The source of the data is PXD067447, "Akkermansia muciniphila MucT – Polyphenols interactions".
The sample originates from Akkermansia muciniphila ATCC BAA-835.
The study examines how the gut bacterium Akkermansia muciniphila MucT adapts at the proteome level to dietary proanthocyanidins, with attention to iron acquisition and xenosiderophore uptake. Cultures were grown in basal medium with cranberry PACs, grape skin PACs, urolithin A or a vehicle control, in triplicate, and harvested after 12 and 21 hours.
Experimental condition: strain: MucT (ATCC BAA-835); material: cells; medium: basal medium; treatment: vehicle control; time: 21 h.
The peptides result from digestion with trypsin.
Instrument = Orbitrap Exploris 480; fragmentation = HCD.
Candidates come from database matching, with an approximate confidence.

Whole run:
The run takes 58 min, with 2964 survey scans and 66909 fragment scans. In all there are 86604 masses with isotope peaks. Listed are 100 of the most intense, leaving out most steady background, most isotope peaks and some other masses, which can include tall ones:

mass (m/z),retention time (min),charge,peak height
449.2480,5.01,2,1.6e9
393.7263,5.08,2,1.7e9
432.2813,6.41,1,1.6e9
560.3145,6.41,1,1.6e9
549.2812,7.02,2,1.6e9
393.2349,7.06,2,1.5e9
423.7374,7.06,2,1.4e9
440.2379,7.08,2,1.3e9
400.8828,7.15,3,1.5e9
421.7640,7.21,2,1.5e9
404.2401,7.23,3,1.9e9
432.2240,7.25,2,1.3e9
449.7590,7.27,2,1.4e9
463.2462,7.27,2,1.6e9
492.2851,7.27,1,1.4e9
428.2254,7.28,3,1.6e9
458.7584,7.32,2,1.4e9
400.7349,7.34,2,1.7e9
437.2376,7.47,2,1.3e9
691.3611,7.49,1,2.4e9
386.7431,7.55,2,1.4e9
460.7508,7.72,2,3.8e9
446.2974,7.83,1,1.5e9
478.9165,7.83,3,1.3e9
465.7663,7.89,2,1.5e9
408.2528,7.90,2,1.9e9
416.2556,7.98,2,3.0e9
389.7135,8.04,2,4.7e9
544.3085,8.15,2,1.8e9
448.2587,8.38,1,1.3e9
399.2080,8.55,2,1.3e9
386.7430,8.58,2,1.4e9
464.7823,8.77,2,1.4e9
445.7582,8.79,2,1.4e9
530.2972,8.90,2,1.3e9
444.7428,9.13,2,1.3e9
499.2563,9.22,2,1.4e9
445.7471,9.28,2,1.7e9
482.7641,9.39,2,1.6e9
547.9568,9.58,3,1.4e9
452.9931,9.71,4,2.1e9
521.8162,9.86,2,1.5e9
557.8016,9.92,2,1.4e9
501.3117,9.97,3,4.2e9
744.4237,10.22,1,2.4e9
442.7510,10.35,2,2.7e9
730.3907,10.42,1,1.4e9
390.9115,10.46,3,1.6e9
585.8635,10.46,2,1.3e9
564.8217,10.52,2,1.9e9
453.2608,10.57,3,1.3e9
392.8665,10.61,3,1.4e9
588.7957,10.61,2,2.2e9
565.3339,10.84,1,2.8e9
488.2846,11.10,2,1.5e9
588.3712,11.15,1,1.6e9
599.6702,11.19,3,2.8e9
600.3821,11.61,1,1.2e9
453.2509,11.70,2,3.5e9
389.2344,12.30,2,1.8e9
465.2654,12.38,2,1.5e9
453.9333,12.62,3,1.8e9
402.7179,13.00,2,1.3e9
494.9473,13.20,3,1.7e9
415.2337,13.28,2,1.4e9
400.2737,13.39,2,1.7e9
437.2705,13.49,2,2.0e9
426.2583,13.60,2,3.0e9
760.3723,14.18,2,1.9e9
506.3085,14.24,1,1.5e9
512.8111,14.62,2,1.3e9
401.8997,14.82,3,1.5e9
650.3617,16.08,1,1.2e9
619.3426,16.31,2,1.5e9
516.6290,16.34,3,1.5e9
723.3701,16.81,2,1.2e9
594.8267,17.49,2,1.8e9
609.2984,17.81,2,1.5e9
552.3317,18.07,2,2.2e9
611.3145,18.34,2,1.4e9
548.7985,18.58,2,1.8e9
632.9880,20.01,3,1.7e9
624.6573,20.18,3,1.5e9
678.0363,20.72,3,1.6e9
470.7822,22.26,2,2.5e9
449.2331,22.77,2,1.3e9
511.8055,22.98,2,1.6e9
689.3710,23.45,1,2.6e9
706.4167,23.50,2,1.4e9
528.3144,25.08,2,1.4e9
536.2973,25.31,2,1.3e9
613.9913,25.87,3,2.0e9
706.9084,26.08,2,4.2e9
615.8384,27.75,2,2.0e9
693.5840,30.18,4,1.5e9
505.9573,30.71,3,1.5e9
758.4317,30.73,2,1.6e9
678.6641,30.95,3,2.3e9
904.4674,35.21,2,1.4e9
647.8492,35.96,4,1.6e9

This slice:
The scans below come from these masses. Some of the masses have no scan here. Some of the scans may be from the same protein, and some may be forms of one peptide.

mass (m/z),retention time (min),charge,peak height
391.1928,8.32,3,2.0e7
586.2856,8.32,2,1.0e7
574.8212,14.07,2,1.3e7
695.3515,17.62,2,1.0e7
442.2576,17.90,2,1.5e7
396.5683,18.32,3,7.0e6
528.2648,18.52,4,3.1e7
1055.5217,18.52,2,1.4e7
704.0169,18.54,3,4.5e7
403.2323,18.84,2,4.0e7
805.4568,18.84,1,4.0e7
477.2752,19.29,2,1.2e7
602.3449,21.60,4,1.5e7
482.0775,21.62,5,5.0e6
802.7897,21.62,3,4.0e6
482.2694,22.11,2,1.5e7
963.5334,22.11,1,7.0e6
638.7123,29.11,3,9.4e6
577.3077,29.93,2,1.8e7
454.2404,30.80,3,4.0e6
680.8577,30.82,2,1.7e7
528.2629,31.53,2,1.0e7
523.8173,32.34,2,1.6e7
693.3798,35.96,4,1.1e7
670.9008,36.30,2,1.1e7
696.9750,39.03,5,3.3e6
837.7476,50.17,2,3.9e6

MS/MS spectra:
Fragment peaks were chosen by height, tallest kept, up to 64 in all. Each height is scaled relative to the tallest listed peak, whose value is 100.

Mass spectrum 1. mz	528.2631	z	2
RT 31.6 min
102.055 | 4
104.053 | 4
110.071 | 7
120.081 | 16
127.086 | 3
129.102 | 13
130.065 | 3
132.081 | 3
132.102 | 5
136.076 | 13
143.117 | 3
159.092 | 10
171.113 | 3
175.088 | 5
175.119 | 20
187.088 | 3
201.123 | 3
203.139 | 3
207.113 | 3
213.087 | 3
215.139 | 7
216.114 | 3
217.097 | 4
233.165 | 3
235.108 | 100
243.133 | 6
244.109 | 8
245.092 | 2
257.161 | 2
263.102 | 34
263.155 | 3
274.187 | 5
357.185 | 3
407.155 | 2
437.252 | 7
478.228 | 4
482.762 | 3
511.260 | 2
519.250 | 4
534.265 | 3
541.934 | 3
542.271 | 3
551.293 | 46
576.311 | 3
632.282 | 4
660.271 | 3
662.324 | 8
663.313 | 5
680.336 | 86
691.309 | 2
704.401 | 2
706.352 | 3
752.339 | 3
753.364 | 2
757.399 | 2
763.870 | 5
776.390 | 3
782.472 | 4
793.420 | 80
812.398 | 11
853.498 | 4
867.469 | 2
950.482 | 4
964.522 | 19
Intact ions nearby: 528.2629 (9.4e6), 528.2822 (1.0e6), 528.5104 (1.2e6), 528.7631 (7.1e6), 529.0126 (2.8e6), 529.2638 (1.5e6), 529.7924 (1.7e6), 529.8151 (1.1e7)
Ion assignments: 175.12 is y1; 274.19 is y2; 437.25 is y3; 551.29 is y4; 680.34 is y5; 793.42 is y6; 263.10 is b2; 257.16 is y2-NH3; 534.27 is y4-NH3; 662.32 is y5-H2O; 663.31 is y5-NH3; 776.39 is y6-NH3; 245.09 is b2-H2O; 235.11 is a2; 215.14 is int. LE-CO; 243.13 is int. LE; 407.16 is int. ENY; 102.06 is imm(E); 120.08 is imm(F); 136.08 is imm(Y)
Call: DFLENYVR
Confidence: 99%
From: 3-deoxy-manno-octulosonate cytidylyltransferase (kdsB, B2ULW9)

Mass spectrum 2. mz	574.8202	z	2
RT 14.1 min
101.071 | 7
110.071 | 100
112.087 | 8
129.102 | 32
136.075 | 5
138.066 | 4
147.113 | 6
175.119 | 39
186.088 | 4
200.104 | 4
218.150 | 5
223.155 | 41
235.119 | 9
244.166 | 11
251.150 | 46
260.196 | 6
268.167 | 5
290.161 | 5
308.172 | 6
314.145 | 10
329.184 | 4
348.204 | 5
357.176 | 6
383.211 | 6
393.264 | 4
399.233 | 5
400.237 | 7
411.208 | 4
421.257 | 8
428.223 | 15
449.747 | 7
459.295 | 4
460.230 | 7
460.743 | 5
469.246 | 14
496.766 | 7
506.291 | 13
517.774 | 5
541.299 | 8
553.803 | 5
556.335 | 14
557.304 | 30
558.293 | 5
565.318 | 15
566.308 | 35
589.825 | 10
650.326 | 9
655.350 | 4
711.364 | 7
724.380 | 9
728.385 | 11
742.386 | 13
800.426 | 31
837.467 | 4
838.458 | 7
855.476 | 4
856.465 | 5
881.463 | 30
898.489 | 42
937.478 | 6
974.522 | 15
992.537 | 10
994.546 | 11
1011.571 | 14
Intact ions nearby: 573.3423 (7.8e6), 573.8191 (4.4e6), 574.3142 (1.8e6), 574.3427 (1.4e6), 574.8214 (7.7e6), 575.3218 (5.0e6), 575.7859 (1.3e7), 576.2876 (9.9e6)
Ion assignments: 175.12 is y1; 565.32 is y4; 728.39 is y5; 898.49 is y7; 449.75 is y7^2; 1011.57 is y8; 506.29 is y8^2; 251.15 is b2; 308.17 is b3; 421.26 is b4; 655.35 is b6; 974.52 is b8; 711.36 is y5-NH3; 881.46 is y7-NH3; 994.55 is y8-NH3; 290.16 is b3-H2O; 223.16 is a2; 393.26 is a4; 566.31 is precursor-NH3^2; 110.07 is imm(H); 112.09 is imm(R-NH3); 136.08 is imm(Y)
Call: HLGIYAYRR
Confidence: 99%
From: 3-deoxy-manno-octulosonate cytidylyltransferase (kdsB, B2ULW9)

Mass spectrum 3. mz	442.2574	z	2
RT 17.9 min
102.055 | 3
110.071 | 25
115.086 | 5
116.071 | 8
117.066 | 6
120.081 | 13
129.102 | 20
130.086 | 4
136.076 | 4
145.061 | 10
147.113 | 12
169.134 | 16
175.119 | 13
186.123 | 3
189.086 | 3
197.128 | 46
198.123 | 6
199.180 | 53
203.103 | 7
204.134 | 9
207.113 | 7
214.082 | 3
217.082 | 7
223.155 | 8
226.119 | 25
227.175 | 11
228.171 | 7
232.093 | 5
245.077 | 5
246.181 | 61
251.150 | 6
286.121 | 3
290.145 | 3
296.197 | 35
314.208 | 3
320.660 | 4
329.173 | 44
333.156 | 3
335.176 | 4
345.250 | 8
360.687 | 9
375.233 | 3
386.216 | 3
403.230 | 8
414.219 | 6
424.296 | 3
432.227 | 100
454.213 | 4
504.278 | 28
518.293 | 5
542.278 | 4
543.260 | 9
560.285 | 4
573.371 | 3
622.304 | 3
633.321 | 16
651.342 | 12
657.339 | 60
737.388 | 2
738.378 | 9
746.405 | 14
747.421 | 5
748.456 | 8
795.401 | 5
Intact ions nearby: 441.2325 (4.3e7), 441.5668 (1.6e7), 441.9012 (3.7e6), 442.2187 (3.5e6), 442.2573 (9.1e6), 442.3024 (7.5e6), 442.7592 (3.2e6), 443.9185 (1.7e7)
Ion assignments: 147.11 is y1; 204.13 is y2; 335.18 is y3; 432.23 is y4; 560.29 is y5; 657.34 is y6; 329.17 is y6^2; 227.18 is b2; 129.10 is y1-H2O; 130.09 is y1-NH3; 186.12 is y2-H2O; 414.22 is y4-H2O; 543.26 is y5-NH3; 320.66 is y6-NH3^2; 199.18 is a2; 286.12 is int. PMG; 454.21 is int. PQPM
Call: LLPQPMGK
Confidence: 99%
From: Oligopeptide/dipeptide ABC transporter, ATPase subunit (Amuc_1852, B2UN55)
Probable second peptide in the scan: SGSFTLDR, charge 2, m/z 441.72; its peaks: 145.06 is b2; 175.12 is y1; 232.09 is b3; 290.15 is y2; 403.23 is y3; 504.28 is y4; 651.34 is y5; 738.38 is y6; 795.40 is y7

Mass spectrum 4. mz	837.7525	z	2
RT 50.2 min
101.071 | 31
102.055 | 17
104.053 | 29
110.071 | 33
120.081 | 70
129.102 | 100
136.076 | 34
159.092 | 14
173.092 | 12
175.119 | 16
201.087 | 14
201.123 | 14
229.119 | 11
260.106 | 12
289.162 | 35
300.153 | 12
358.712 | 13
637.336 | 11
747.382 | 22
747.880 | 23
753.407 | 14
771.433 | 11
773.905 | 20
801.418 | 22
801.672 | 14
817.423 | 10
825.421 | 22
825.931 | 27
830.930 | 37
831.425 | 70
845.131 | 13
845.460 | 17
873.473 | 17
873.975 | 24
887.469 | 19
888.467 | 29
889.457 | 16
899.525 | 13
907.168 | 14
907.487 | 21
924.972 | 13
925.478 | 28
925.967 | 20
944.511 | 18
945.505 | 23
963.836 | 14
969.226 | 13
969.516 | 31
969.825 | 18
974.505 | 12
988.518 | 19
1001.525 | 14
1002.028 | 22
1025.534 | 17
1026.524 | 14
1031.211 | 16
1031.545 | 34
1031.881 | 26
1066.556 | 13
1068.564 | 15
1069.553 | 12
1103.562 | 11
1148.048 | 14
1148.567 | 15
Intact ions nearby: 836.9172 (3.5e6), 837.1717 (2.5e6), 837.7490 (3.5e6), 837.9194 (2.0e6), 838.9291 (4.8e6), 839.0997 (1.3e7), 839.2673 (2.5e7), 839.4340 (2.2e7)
Ion assignments: nothing assigned
Call: no peptide assigned

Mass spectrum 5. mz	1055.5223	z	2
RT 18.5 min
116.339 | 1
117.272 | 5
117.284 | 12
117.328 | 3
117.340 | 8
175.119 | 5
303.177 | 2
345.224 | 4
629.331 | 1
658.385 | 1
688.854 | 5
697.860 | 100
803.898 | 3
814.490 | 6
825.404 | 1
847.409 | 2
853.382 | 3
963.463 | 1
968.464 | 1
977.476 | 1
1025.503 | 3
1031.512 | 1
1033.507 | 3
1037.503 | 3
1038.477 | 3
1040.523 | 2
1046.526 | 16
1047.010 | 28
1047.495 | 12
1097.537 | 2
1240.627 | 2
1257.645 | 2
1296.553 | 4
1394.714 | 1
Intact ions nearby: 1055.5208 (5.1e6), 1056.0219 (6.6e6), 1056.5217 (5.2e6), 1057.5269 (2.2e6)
Ion assignments: 175.12 is y1; 345.22 is y3; 658.39 is y6; 814.49 is y7; 1257.65 is y12; 629.33 is y12^2; 1394.71 is y13; 697.86 is y13^2; 803.90 is y15^2; 847.41 is y16^2; 963.46 is y18^2; 853.38 is b8; 1296.55 is b13; 968.46 is b19^2; 1240.63 is y12-NH3; 688.85 is y13-H2O^2; 1046.53 is precursor-H2O^2; 1047.01 is precursor-NH3^2
Call: AIMTSPDHPSGSDRLAEAVR
Confidence: 90%
From: 3-deoxy-manno-octulosonate cytidylyltransferase (kdsB, B2ULW9)

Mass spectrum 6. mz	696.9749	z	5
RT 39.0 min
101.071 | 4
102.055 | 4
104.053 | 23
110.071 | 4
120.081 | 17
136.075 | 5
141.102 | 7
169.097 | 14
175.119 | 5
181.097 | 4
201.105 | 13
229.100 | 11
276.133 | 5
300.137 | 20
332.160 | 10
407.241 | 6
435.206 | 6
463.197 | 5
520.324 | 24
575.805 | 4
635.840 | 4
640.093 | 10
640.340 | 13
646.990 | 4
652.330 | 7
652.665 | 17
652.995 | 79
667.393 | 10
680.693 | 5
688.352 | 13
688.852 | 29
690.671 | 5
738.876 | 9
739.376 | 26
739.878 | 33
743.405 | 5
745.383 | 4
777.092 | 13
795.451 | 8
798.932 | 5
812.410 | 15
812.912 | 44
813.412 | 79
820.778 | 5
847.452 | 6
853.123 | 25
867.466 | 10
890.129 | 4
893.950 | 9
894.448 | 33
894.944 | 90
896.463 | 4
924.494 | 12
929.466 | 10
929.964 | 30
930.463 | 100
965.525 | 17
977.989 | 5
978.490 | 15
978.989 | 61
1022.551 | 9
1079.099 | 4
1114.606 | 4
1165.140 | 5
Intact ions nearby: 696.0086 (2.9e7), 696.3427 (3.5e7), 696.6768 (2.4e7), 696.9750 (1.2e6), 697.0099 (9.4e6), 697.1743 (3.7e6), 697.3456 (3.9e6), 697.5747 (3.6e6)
Ion assignments: 175.12 is y1; 798.93 is y14^2; 867.47 is y15^2; 965.53 is y17^2; 1022.55 is y18^2; 1079.10 is y19^2; 1114.61 is y20^2; 743.41 is y20^3; 1165.14 is y21^2; 777.09 is y21^3; 820.78 is y22^3; 853.12 is y23^3; 407.24 is b4; 520.32 is b5; 667.39 is b6; 795.45 is b7; 924.49 is b8; 977.99 is b18-NH3^2; 101.07 is imm(Q); 102.06 is imm(E); 104.05 is imm(M); 110.07 is imm(H); 120.08 is imm(F)
Call: HIGVIFQEPMTALNPVHSIGRQIGESLMLHR
Confidence: 90%
From: Oligopeptide/dipeptide ABC transporter, ATPase subunit (Amuc_1852, B2UN55)

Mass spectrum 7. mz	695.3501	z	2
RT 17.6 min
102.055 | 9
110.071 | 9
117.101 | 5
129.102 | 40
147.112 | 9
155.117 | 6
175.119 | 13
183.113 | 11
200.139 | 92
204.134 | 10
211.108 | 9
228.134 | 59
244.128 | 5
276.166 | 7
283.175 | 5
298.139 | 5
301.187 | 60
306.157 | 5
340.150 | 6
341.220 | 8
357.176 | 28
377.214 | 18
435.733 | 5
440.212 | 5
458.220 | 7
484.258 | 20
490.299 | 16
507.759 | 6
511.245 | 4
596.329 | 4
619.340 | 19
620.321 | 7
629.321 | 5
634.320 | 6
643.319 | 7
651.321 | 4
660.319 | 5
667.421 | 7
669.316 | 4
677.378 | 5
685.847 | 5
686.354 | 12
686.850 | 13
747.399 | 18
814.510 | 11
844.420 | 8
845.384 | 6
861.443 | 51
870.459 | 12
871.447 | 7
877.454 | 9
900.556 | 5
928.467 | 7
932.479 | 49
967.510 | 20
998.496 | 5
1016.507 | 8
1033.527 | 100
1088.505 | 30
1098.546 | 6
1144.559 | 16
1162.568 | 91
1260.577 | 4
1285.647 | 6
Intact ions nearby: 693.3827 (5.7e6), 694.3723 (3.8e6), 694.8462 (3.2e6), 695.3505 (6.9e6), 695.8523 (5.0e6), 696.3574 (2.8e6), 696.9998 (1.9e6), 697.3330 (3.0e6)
Ion assignments: 175.12 is y1; 276.17 is y2; 377.21 is y3; 490.30 is y4; 619.34 is y5; 747.40 is y6; 861.44 is y7; 932.48 is y8; 1033.53 is y9; 1162.57 is y10; 228.13 is b2; 357.18 is b3; 458.22 is b4; 844.42 is y7-NH3; 1016.51 is y9-NH3; 1144.56 is y10-H2O; 629.32 is y11-H2O^2; 211.11 is b2-NH3; 340.15 is b3-NH3; 440.21 is b4-H2O; 511.25 is b5-H2O; 200.14 is a2; 102.06 is imm(E)
Call: NLETANQELTTR
Confidence: 99%
From: Two component, sigma54 specific, transcriptional regulator, Fis family (Amuc_0312, B2UMU8)
Probable second peptide in the scan: VQESGKPMKMPPLNAYHR, charge 3, m/z 695.03; its peaks: 660.32 is y5; 870.46 is y7; 967.51 is y8; 1098.55 is y9

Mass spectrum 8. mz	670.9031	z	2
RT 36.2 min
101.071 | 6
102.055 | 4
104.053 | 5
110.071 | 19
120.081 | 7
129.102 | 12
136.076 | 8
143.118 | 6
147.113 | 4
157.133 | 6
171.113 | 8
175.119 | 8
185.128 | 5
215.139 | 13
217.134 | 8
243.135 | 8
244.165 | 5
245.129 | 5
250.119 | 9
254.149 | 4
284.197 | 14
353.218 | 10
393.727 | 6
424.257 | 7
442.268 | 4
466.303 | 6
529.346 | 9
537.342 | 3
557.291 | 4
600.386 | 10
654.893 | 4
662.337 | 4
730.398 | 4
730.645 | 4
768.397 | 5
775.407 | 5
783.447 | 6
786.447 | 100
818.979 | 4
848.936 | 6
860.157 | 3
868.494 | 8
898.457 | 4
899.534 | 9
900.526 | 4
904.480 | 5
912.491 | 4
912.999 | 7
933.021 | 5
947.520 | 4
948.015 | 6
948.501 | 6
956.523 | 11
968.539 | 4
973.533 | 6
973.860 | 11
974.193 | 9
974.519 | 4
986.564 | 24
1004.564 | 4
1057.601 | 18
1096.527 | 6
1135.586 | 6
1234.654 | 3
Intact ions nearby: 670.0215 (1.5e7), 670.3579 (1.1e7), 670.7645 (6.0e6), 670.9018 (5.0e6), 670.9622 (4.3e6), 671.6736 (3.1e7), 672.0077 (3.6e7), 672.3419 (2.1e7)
Ion assignments: 175.12 is y1; 786.45 is y7; 393.73 is y7^2; 899.53 is y8; 986.56 is y9; 1057.60 is y10; 171.11 is b2; 284.20 is b3; 442.27 is b5; 424.26 is b5-H2O; 537.34 is b6-H2O; 143.12 is a2; 101.07 is imm(Q)
Call: GLLASIPQLSSVR
Confidence: 90%
From: Oligopeptide/dipeptide ABC transporter, ATPase subunit (Amuc_1852, B2UN55)

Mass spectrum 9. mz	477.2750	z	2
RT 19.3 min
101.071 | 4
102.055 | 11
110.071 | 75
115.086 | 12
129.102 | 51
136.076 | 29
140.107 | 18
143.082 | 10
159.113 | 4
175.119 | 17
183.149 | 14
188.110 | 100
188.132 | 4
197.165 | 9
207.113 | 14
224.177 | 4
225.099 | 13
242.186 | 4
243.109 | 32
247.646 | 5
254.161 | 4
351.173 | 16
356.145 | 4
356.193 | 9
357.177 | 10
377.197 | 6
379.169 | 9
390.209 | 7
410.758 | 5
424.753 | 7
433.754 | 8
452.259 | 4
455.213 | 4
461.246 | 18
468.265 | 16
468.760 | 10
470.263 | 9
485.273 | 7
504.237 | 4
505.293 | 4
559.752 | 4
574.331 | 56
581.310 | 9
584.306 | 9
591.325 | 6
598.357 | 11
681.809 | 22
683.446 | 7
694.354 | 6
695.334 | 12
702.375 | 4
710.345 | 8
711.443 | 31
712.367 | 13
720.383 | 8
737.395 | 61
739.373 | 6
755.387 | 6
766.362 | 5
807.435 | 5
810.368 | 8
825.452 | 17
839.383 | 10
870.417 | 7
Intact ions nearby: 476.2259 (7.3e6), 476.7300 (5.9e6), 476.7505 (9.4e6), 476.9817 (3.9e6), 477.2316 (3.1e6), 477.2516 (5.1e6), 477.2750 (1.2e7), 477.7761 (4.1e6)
Ion assignments: 243.11 is y2; 356.19 is y3; 584.31 is y5; 712.37 is y6; 825.45 is y7; 242.19 is b2; 485.27 is b4; 598.36 is b5; 711.44 is b6; 424.75 is b7^2; 225.10 is y2-H2O; 694.35 is y6-H2O; 695.33 is y6-NH3; 807.44 is y7-H2O; 224.18 is b2-H2O; 683.45 is a6; 468.27 is precursor-H2O^2; 468.76 is precursor-NH3^2; 357.18 is int. LQD; 470.26 is int. LQDI; 101.07 is imm(Q); 110.07 is imm(H)
Call: KLQDILHS
Confidence: 99%
From: Two component, sigma54 specific, transcriptional regulator, Fis family (Amuc_0312, B2UMU8)

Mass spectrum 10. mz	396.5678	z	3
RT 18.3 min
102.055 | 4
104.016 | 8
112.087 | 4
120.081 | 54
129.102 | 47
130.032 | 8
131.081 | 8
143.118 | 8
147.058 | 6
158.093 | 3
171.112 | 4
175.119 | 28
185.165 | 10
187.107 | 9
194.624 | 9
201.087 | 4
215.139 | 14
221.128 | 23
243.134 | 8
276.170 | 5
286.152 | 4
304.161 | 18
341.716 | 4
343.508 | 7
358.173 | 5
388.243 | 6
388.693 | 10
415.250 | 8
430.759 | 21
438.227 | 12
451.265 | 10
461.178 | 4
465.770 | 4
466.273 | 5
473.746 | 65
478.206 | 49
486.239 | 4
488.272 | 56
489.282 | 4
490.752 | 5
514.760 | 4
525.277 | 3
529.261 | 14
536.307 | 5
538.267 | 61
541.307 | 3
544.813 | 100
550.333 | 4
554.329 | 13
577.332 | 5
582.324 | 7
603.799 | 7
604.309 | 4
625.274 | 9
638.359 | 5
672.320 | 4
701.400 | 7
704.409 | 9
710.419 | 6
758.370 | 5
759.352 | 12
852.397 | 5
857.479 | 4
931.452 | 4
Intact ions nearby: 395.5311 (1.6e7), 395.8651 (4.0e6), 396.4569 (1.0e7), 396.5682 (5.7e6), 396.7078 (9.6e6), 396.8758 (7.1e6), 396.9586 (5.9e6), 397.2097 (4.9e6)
Ion assignments: 175.12 is y1; 451.27 is y3; 550.33 is y4; 704.41 is y6; 430.76 is y7^2; 488.27 is y8^2; 544.81 is y9^2; 541.31 is b5; 638.36 is b6; 158.09 is y1-NH3; 536.31 is y9-NH3^2; 466.27 is b4-H2O; 185.17 is a2; 112.09 is imm(R-NH3)
Call: VLDRGPVLYR
Confidence: 99%
From: Alginate export domain-containing protein (Amuc_0227, B2UMC1)

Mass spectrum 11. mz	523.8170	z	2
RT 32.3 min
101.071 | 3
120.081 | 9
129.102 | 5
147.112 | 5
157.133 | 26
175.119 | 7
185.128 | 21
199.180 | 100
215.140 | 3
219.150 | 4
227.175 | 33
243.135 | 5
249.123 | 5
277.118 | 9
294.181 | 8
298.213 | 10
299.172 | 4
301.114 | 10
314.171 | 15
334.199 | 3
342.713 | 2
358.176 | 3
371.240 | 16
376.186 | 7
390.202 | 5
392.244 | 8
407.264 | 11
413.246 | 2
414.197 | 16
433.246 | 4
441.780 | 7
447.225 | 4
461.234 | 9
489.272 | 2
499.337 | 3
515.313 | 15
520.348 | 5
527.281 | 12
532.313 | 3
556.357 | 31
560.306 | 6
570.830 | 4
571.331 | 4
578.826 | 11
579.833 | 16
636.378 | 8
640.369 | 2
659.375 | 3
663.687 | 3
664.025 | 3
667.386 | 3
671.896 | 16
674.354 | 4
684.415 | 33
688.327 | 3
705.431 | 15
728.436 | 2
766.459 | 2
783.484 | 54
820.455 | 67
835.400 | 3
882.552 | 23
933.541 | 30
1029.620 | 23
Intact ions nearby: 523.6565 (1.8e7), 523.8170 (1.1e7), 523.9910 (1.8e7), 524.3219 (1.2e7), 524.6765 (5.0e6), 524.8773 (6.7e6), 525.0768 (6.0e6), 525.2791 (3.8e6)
Ion assignments: 147.11 is y1; 294.18 is y2; 407.26 is y3; 520.35 is y4; 705.43 is y6; 820.46 is y7; 933.54 is y8; 227.18 is b2; 527.28 is b5; 640.37 is b6; 129.10 is y1-H2O; 199.18 is a2; 299.17 is int. GQI; 301.11 is int. DGQ; 414.20 is int. LDGQ; 101.07 is imm(Q); 120.08 is imm(F)
Call: ILDGQILFK
Confidence: 99%
From: Oligopeptide/dipeptide ABC transporter, ATPase subunit (Amuc_1852, B2UN55)
Probable second peptide in the scan: IIAIEFVVQGKPVR, charge 3, m/z 523.66; its peaks: 175.12 is y1; 298.21 is b3; 371.24 is y3; 499.34 is y4; 556.36 is y5; 684.42 is y6; 783.48 is y7; 882.55 is y8; 1029.62 is y9

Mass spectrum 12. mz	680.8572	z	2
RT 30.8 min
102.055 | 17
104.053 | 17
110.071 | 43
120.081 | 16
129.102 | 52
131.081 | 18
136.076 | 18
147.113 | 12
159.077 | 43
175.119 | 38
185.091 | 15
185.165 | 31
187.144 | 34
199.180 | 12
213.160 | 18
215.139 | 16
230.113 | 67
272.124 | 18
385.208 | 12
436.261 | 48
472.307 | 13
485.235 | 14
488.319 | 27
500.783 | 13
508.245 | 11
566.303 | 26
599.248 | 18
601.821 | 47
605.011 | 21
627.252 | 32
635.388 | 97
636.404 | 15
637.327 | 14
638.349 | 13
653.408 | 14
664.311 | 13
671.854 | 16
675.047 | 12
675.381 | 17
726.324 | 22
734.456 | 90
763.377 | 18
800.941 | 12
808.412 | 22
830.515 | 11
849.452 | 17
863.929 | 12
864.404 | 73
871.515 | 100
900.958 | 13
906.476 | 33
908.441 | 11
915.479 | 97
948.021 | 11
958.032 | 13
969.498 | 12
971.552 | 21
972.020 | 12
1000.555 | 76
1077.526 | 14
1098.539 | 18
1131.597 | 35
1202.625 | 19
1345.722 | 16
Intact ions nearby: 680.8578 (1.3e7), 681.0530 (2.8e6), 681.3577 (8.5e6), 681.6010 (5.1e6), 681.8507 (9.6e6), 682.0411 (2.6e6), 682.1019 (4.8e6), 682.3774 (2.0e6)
Ion assignments: 175.12 is y1; 488.32 is y4; 635.39 is y5; 734.46 is y6; 871.52 is y7; 436.26 is y7^2; 1000.56 is y8; 500.78 is y8^2; 1131.60 is y9; 566.30 is y9^2; 1202.63 is y10; 601.82 is y10^2; 159.08 is b2; 230.11 is b3; 627.25 is b6; 726.32 is b7; 131.08 is a2; 671.85 is precursor-H2O^2; 102.06 is imm(E); 104.05 is imm(M); 110.07 is imm(H); 120.08 is imm(F)
Call: SAAMEHVFSIIR
Confidence: 99%
From: Two component, sigma54 specific, transcriptional regulator, Fis family (Amuc_0312, B2UMU8)

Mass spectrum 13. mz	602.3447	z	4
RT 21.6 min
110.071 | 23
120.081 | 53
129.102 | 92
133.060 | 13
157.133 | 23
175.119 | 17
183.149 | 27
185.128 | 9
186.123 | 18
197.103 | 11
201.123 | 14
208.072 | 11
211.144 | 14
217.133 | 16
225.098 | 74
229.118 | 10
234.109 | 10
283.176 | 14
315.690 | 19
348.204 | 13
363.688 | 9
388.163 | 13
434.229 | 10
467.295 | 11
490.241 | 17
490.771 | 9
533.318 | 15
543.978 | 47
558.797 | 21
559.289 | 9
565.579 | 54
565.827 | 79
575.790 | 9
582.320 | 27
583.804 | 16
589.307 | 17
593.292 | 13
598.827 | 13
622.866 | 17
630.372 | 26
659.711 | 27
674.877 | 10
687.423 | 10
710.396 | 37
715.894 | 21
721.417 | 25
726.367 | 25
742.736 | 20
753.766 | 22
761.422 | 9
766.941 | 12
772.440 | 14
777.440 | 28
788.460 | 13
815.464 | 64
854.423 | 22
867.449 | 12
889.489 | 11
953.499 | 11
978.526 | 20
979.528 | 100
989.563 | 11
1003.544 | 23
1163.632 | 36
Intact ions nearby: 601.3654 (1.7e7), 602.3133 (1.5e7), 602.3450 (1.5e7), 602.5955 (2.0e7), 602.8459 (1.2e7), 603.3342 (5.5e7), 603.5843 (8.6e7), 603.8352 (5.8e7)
Ion assignments: 175.12 is y1; 490.24 is y3; 589.31 is y4; 726.37 is y5; 363.69 is y5^2; 854.42 is y6; 953.50 is y7; 1163.63 is y9; 582.32 is y9^2; 674.88 is y11^2; 710.40 is y12^2; 766.94 is y13^2; 815.46 is y14^2; 543.98 is y14^3; 659.71 is y17^3; 721.42 is y19^3; 753.77 is y20^3; 565.58 is y20^4; 777.44 is b7; 217.13 is a2; 283.18 is int. PGK; 348.20 is int. PLH; 467.30 is int. PIAGK; 630.37 is int. PGKPLH; 110.07 is imm(H); 120.08 is imm(F); 565.83 is y20^4 iso1
Call: FPGKPLHPIAGKPLVQHVWER
Confidence: 99%
From: 3-deoxy-manno-octulosonate cytidylyltransferase (kdsB, B2ULW9)

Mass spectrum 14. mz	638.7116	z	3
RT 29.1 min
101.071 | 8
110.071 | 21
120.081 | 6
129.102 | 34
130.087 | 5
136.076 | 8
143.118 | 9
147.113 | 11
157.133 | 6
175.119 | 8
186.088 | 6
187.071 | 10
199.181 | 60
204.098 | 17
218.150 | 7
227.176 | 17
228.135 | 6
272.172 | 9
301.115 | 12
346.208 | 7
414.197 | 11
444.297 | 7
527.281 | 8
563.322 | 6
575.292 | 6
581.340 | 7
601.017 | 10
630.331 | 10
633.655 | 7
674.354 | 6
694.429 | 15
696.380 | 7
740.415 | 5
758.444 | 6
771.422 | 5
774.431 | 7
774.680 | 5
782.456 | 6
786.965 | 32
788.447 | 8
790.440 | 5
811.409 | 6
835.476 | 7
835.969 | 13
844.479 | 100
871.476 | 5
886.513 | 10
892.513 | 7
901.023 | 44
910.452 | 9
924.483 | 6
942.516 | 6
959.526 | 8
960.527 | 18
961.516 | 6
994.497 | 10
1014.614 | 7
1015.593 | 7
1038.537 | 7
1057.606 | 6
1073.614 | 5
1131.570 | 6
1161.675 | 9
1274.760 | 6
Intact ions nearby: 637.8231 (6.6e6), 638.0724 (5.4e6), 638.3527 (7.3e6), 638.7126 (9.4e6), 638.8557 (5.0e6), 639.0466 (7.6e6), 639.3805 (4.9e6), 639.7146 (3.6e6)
Compared with scan 11, the neutral mass is about 867.49 Da heavier. The peaks in common include scan 11's b2, b5 and y1. Shifted by that mass: that scan's y2 to 1161.68 (y10 here), y3 to 1274.76 (y11 here).
Ion assignments: 147.11 is y1; 218.15 is y2; 346.21 is y3; 886.51 is y8; 1014.61 is y9; 1161.68 is y10; 581.34 is y10^2; 1274.76 is y11; 694.43 is y12^2; 758.44 is y13^2; 786.97 is y14^2; 844.48 is y15^2; 563.32 is y15^3; 901.02 is y16^2; 601.02 is y16^3; 227.18 is b2; 527.28 is b5; 129.10 is y1-H2O; 130.09 is y1-NH3; 835.48 is y15-H2O^2; 835.97 is y15-NH3^2; 892.51 is y16-NH3^2; 199.18 is a2; 186.09 is int. GQ; 228.14 is int. VQ; 301.12 is int. DGQ; 414.20 is int. LDGQ; 101.07 is imm(Q); 120.08 is imm(F)
Call: ILDGQILFKGRDLVQAK
Confidence: 99%
From: Oligopeptide/dipeptide ABC transporter, ATPase subunit (Amuc_1852, B2UN55)

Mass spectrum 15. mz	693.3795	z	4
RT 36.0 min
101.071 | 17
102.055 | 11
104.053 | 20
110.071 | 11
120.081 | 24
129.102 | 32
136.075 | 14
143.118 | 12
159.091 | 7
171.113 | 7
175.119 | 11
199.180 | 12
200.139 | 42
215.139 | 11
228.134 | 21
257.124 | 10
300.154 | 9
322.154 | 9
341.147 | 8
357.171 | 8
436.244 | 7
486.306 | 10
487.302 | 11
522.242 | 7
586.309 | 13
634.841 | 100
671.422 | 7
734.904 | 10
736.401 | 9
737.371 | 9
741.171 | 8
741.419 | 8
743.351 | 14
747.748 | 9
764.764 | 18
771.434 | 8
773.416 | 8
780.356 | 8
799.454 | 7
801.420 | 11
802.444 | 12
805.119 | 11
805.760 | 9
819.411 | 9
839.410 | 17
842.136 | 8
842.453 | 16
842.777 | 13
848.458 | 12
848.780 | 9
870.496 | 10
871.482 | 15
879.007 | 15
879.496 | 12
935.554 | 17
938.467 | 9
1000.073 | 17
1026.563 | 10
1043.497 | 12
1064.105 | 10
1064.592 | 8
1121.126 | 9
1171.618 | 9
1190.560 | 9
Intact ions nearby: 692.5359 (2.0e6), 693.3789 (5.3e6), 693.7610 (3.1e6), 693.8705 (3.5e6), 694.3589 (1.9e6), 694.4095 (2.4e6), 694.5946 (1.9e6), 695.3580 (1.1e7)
Ion assignments: 175.12 is y1; 486.31 is y9^2; 879.01 is y16^2; 935.55 is y17^2; 1000.07 is y18^2; 1064.11 is y19^2; 1121.13 is y20^2; 747.75 is y20^3; 771.43 is y21^3; 805.12 is y22^3; 228.13 is b2; 357.17 is b3; 842.45 is b15^2; 634.84 is y12-NH3^2; 870.50 is y16-NH3^2; 200.14 is a2; 101.07 is imm(Q); 102.06 is imm(E)
Call: NLETANQELTTRIQADSGLQKLLGR with an M+1 precursor
Confidence: 90%
From: Two component, sigma54 specific, transcriptional regulator, Fis family (Amuc_0312, B2UMU8)

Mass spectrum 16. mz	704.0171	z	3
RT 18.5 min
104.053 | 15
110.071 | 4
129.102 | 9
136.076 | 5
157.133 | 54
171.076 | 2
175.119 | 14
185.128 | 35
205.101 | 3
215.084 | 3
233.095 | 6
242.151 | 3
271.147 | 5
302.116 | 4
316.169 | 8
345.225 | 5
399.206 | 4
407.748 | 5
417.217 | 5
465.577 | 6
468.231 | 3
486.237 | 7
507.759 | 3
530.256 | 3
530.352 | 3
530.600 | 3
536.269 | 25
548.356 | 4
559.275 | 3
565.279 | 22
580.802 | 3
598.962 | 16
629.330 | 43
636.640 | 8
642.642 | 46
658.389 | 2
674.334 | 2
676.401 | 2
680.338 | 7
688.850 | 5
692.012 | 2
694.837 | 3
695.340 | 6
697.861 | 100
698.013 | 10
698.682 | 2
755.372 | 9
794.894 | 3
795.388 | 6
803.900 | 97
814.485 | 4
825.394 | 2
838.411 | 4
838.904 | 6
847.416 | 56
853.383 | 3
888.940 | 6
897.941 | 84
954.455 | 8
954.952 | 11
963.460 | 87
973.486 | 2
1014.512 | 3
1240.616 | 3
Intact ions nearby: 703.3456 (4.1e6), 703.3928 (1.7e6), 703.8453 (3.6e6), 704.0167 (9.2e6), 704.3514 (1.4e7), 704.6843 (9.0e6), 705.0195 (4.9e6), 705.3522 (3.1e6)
Same neutral mass as scan 5, in a different charge state and at about the same time. The peaks in common include scan 5's y3, y6, y7, y12^2, y13^2, y15^2, y16^2 and y18^2.
Ion assignments: 175.12 is y1; 345.23 is y3; 658.39 is y6; 814.49 is y7; 407.75 is y7^2; 580.80 is y11^2; 629.33 is y12^2; 697.86 is y13^2; 755.37 is y14^2; 803.90 is y15^2; 847.42 is y16^2; 897.94 is y17^2; 598.96 is y17^3; 963.46 is y18^2; 642.64 is y18^3; 680.34 is y19^3; 185.13 is b2; 316.17 is b3; 417.22 is b4; 853.38 is b8; 1240.62 is y12-NH3; 688.85 is y13-H2O^2; 794.89 is y15-H2O^2; 795.39 is y15-NH3^2; 838.41 is y16-H2O^2; 838.90 is y16-NH3^2; 888.94 is y17-H2O^2; 954.46 is y18-H2O^2; 954.95 is y18-NH3^2; 399.21 is b4-H2O; 486.24 is b5-H2O; 157.13 is a2; 825.39 is a8; 698.01 is precursor-H2O^3; 205.10 is int. MT-CO; 215.08 is int. MT-H2O; 233.10 is int. MT; 104.05 is imm(M); 110.07 is imm(H)
Call: AIMTSPDHPSGSDRLAEAVR
Confidence: 99%
From: 3-deoxy-manno-octulosonate cytidylyltransferase (kdsB, B2ULW9)

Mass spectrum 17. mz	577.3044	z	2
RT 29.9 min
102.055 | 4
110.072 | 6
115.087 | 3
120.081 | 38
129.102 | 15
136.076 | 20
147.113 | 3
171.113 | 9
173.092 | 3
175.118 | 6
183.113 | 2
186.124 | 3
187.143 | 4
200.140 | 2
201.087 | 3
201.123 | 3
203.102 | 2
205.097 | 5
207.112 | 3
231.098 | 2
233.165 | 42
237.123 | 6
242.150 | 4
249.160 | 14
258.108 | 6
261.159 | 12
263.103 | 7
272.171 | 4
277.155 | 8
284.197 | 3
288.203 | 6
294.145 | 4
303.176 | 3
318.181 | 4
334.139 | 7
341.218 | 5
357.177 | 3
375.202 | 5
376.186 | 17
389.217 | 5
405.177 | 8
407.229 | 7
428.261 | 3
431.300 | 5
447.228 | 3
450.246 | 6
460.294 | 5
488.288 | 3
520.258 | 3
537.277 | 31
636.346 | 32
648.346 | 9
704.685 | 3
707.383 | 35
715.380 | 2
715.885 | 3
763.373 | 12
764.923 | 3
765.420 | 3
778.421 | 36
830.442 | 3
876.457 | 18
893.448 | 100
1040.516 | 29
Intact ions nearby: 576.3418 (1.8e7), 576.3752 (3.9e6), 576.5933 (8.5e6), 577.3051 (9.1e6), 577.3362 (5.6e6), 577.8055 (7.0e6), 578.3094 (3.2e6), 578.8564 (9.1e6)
Ion assignments: 175.12 is y1; 303.18 is y3; 450.25 is y4; 537.28 is y5; 636.35 is y6; 707.38 is y7; 778.42 is y8; 893.45 is y9; 1040.52 is y10; 261.16 is b2; 376.19 is b3; 447.23 is b4; 233.17 is a2; 171.11 is int. AV; 205.10 is int. FG; 242.15 is int. AAV; 258.11 is int. DAA; 263.10 is int. FD; 334.14 is int. FDA; 357.18 is int. DAAV; 405.18 is int. FDAA; 120.08 is imm(F)
Call: IFDAAVSFGAR
Confidence: 99%
From: 3-deoxy-manno-octulosonate cytidylyltransferase (kdsB, B2ULW9)
Probable second peptide in the scan: YLLDGYGVPR, charge 2, m/z 576.81; its peaks: 272.17 is y2; 277.16 is b2; 428.26 is y4; 648.35 is y6; 763.37 is y7; 876.46 is y8

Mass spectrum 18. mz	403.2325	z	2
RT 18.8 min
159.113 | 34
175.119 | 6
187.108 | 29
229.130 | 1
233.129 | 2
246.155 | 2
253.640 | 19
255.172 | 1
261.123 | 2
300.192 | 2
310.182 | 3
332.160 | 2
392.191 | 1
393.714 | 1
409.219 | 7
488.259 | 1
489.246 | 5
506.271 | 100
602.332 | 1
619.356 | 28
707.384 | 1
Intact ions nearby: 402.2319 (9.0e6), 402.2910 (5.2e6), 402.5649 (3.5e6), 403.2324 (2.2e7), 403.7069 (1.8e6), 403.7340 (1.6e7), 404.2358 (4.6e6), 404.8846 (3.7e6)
Ion assignments: 175.12 is y1; 246.16 is y2; 409.22 is y3; 506.27 is y4; 253.64 is y4^2; 619.36 is y5; 310.18 is y5^2; 187.11 is b2; 300.19 is b3; 229.13 is y2-NH3; 392.19 is y3-NH3; 488.26 is y4-H2O; 489.25 is y4-NH3; 602.33 is y5-NH3; 159.11 is a2; 233.13 is int. PY-CO; 261.12 is int. PY; 332.16 is int. PYA
Call: SVIPYAR
Confidence: 99%
From: 3-deoxy-manno-octulosonate cytidylyltransferase (kdsB, B2ULW9)

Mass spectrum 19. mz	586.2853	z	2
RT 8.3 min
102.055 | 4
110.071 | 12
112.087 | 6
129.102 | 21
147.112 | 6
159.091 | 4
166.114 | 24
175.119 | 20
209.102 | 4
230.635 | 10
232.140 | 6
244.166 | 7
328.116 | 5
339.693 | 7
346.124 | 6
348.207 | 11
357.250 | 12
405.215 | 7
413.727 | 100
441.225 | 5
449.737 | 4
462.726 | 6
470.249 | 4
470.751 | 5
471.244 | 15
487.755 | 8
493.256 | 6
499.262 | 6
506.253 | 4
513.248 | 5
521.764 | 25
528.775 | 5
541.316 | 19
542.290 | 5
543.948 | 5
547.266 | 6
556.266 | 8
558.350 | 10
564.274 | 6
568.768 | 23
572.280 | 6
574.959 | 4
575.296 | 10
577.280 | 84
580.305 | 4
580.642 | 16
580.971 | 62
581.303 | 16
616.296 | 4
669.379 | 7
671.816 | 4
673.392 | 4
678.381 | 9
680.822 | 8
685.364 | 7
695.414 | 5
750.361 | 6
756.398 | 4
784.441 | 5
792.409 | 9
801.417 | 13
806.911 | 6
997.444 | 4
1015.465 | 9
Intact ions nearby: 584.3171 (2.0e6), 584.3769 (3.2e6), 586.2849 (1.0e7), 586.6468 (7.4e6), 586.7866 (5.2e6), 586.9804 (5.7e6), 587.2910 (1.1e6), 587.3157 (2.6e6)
Ion assignments: 175.12 is y1; 232.14 is y2; 558.35 is y5; 695.41 is y6; 348.21 is y6^2; 413.73 is y7^2; 471.24 is y8^2; 521.76 is y9^2; 346.12 is b3; 997.44 is b9; 541.32 is y5-NH3; 678.38 is y6-NH3; 339.69 is y6-NH3^2; 405.22 is y7-NH3^2; 462.73 is y8-NH3^2; 513.25 is y9-NH3^2; 328.12 is b3-H2O; 102.06 is a1; 577.28 is precursor-H2O^2; 110.07 is imm(H); 112.09 is imm(R-NH3)
Call: ETDMHGIRGR
Confidence: 99%
From: Oligopeptide/dipeptide ABC transporter, ATPase subunit (Amuc_1852, B2UN55)

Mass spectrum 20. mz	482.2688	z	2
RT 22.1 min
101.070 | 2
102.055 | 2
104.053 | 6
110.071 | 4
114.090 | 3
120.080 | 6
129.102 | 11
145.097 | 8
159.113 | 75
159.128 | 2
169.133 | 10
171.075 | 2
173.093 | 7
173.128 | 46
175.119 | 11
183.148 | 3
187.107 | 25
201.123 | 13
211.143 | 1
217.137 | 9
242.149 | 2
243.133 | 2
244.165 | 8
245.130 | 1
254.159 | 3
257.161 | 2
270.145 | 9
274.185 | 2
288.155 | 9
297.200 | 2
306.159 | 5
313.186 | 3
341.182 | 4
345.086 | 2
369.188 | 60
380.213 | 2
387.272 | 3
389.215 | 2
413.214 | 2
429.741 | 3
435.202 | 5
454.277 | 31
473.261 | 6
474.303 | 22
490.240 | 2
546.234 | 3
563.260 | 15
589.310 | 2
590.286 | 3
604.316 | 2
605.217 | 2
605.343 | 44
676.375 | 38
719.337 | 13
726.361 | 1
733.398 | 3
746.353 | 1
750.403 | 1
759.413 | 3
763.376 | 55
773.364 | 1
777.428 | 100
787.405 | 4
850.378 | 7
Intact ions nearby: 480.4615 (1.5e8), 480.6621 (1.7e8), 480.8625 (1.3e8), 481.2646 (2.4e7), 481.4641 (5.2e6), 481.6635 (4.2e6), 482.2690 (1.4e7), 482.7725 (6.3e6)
Ion assignments: 175.12 is y1; 274.19 is y2; 387.27 is y3; 474.30 is y4; 605.34 is y5; 676.38 is y6; 777.43 is y7; 389.22 is y7^2; 187.11 is b2; 288.16 is b3; 257.16 is y2-NH3; 759.41 is y7-H2O; 380.21 is y7-H2O^2; 270.15 is b3-H2O; 341.18 is b4-H2O; 159.11 is a2; 473.26 is precursor-H2O^2; 145.10 is int. TA-CO; 173.09 is int. TA; 173.13 is int. VT-CO; 201.12 is int. VT; 104.05 is imm(M)
Call: SVTAMSIVR
Confidence: 99%
From: Oligopeptide/dipeptide ABC transporter, ATPase subunit (Amuc_1852, B2UN55)

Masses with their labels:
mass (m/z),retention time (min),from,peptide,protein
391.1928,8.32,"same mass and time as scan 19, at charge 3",ETDMHGIRGR,"Oligopeptide/dipeptide ABC transporter, ATPase subunit (B2UN55)"
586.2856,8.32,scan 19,ETDMHGIRGR,"Oligopeptide/dipeptide ABC transporter, ATPase subunit (B2UN55)"
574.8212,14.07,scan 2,HLGIYAYRR,kdsB
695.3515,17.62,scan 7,NLETANQELTTR,"Two component, sigma54 specific, transcriptional regulator, Fis family (B2UMU8)"
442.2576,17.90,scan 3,LLPQPMGK,"Oligopeptide/dipeptide ABC transporter, ATPase subunit (B2UN55)"
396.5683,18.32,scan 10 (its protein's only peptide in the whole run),VLDRGPVLYR,Alginate export domain-containing protein (B2UMC1) (rests on one peptide)
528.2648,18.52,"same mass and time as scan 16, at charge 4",AIMTSPDHPSGSDRLAEAVR,kdsB
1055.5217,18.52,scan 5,AIMTSPDHPSGSDRLAEAVR,kdsB
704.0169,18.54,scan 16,AIMTSPDHPSGSDRLAEAVR,kdsB
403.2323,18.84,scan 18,SVIPYAR,kdsB
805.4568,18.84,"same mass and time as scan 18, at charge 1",SVIPYAR,kdsB
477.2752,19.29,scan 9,KLQDILHS,"Two component, sigma54 specific, transcriptional regulator, Fis family (B2UMU8)"
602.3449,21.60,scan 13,FPGKPLHPIAGKPLVQHVWER,kdsB
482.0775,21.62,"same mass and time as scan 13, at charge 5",FPGKPLHPIAGKPLVQHVWER,kdsB
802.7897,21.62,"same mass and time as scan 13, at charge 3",FPGKPLHPIAGKPLVQHVWER,kdsB
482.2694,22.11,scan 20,SVTAMSIVR,"Oligopeptide/dipeptide ABC transporter, ATPase subunit (B2UN55)"
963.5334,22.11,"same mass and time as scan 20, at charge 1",SVTAMSIVR,"Oligopeptide/dipeptide ABC transporter, ATPase subunit (B2UN55)"
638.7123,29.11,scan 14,ILDGQILFKGRDLVQAK,"Oligopeptide/dipeptide ABC transporter, ATPase subunit (B2UN55)"
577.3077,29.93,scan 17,IFDAAVSFGAR,kdsB
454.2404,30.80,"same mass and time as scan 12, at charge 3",SAAMEHVFSIIR,"Two component, sigma54 specific, transcriptional regulator, Fis family (B2UMU8)"
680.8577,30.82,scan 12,SAAMEHVFSIIR,"Two component, sigma54 specific, transcriptional regulator, Fis family (B2UMU8)"
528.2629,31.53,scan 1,DFLENYVR,kdsB
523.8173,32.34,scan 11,ILDGQILFK,"Oligopeptide/dipeptide ABC transporter, ATPase subunit (B2UN55)"
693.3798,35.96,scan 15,NLETANQELTTRIQADSGLQKLLGR with an M+1 precursor,"Two component, sigma54 specific, transcriptional regulator, Fis family (B2UMU8)"
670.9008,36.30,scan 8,GLLASIPQLSSVR,"Oligopeptide/dipeptide ABC transporter, ATPase subunit (B2UN55)"
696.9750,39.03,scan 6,HIGVIFQEPMTALNPVHSIGRQIGESLMLHR,"Oligopeptide/dipeptide ABC transporter, ATPase subunit (B2UN55)"
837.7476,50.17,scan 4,no label,-

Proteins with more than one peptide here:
- Scans 1, 2, 5, 13, 16, 17 and 18: 6 peptides of 3-deoxy-manno-octulosonate cytidylyltransferase (kdsB, B2ULW9). These scans cover residues 22-42, 61-91, 164-170 and 180-196 of its 249 residues.
- Scans 3, 6, 8, 11, 14, 19 and 20: 7 peptides of Oligopeptide/dipeptide ABC transporter, ATPase subunit (Amuc_1852, B2UN55). These scans cover residues 49-123 and 255-267 of its 325 residues.
- Scans 7, 9, 12 and 15: 4 peptides of Two component, sigma54 specific, transcriptional regulator, Fis family (Amuc_0312, B2UMU8). These scans cover residues 122-158 and 456-463 of its 463 residues.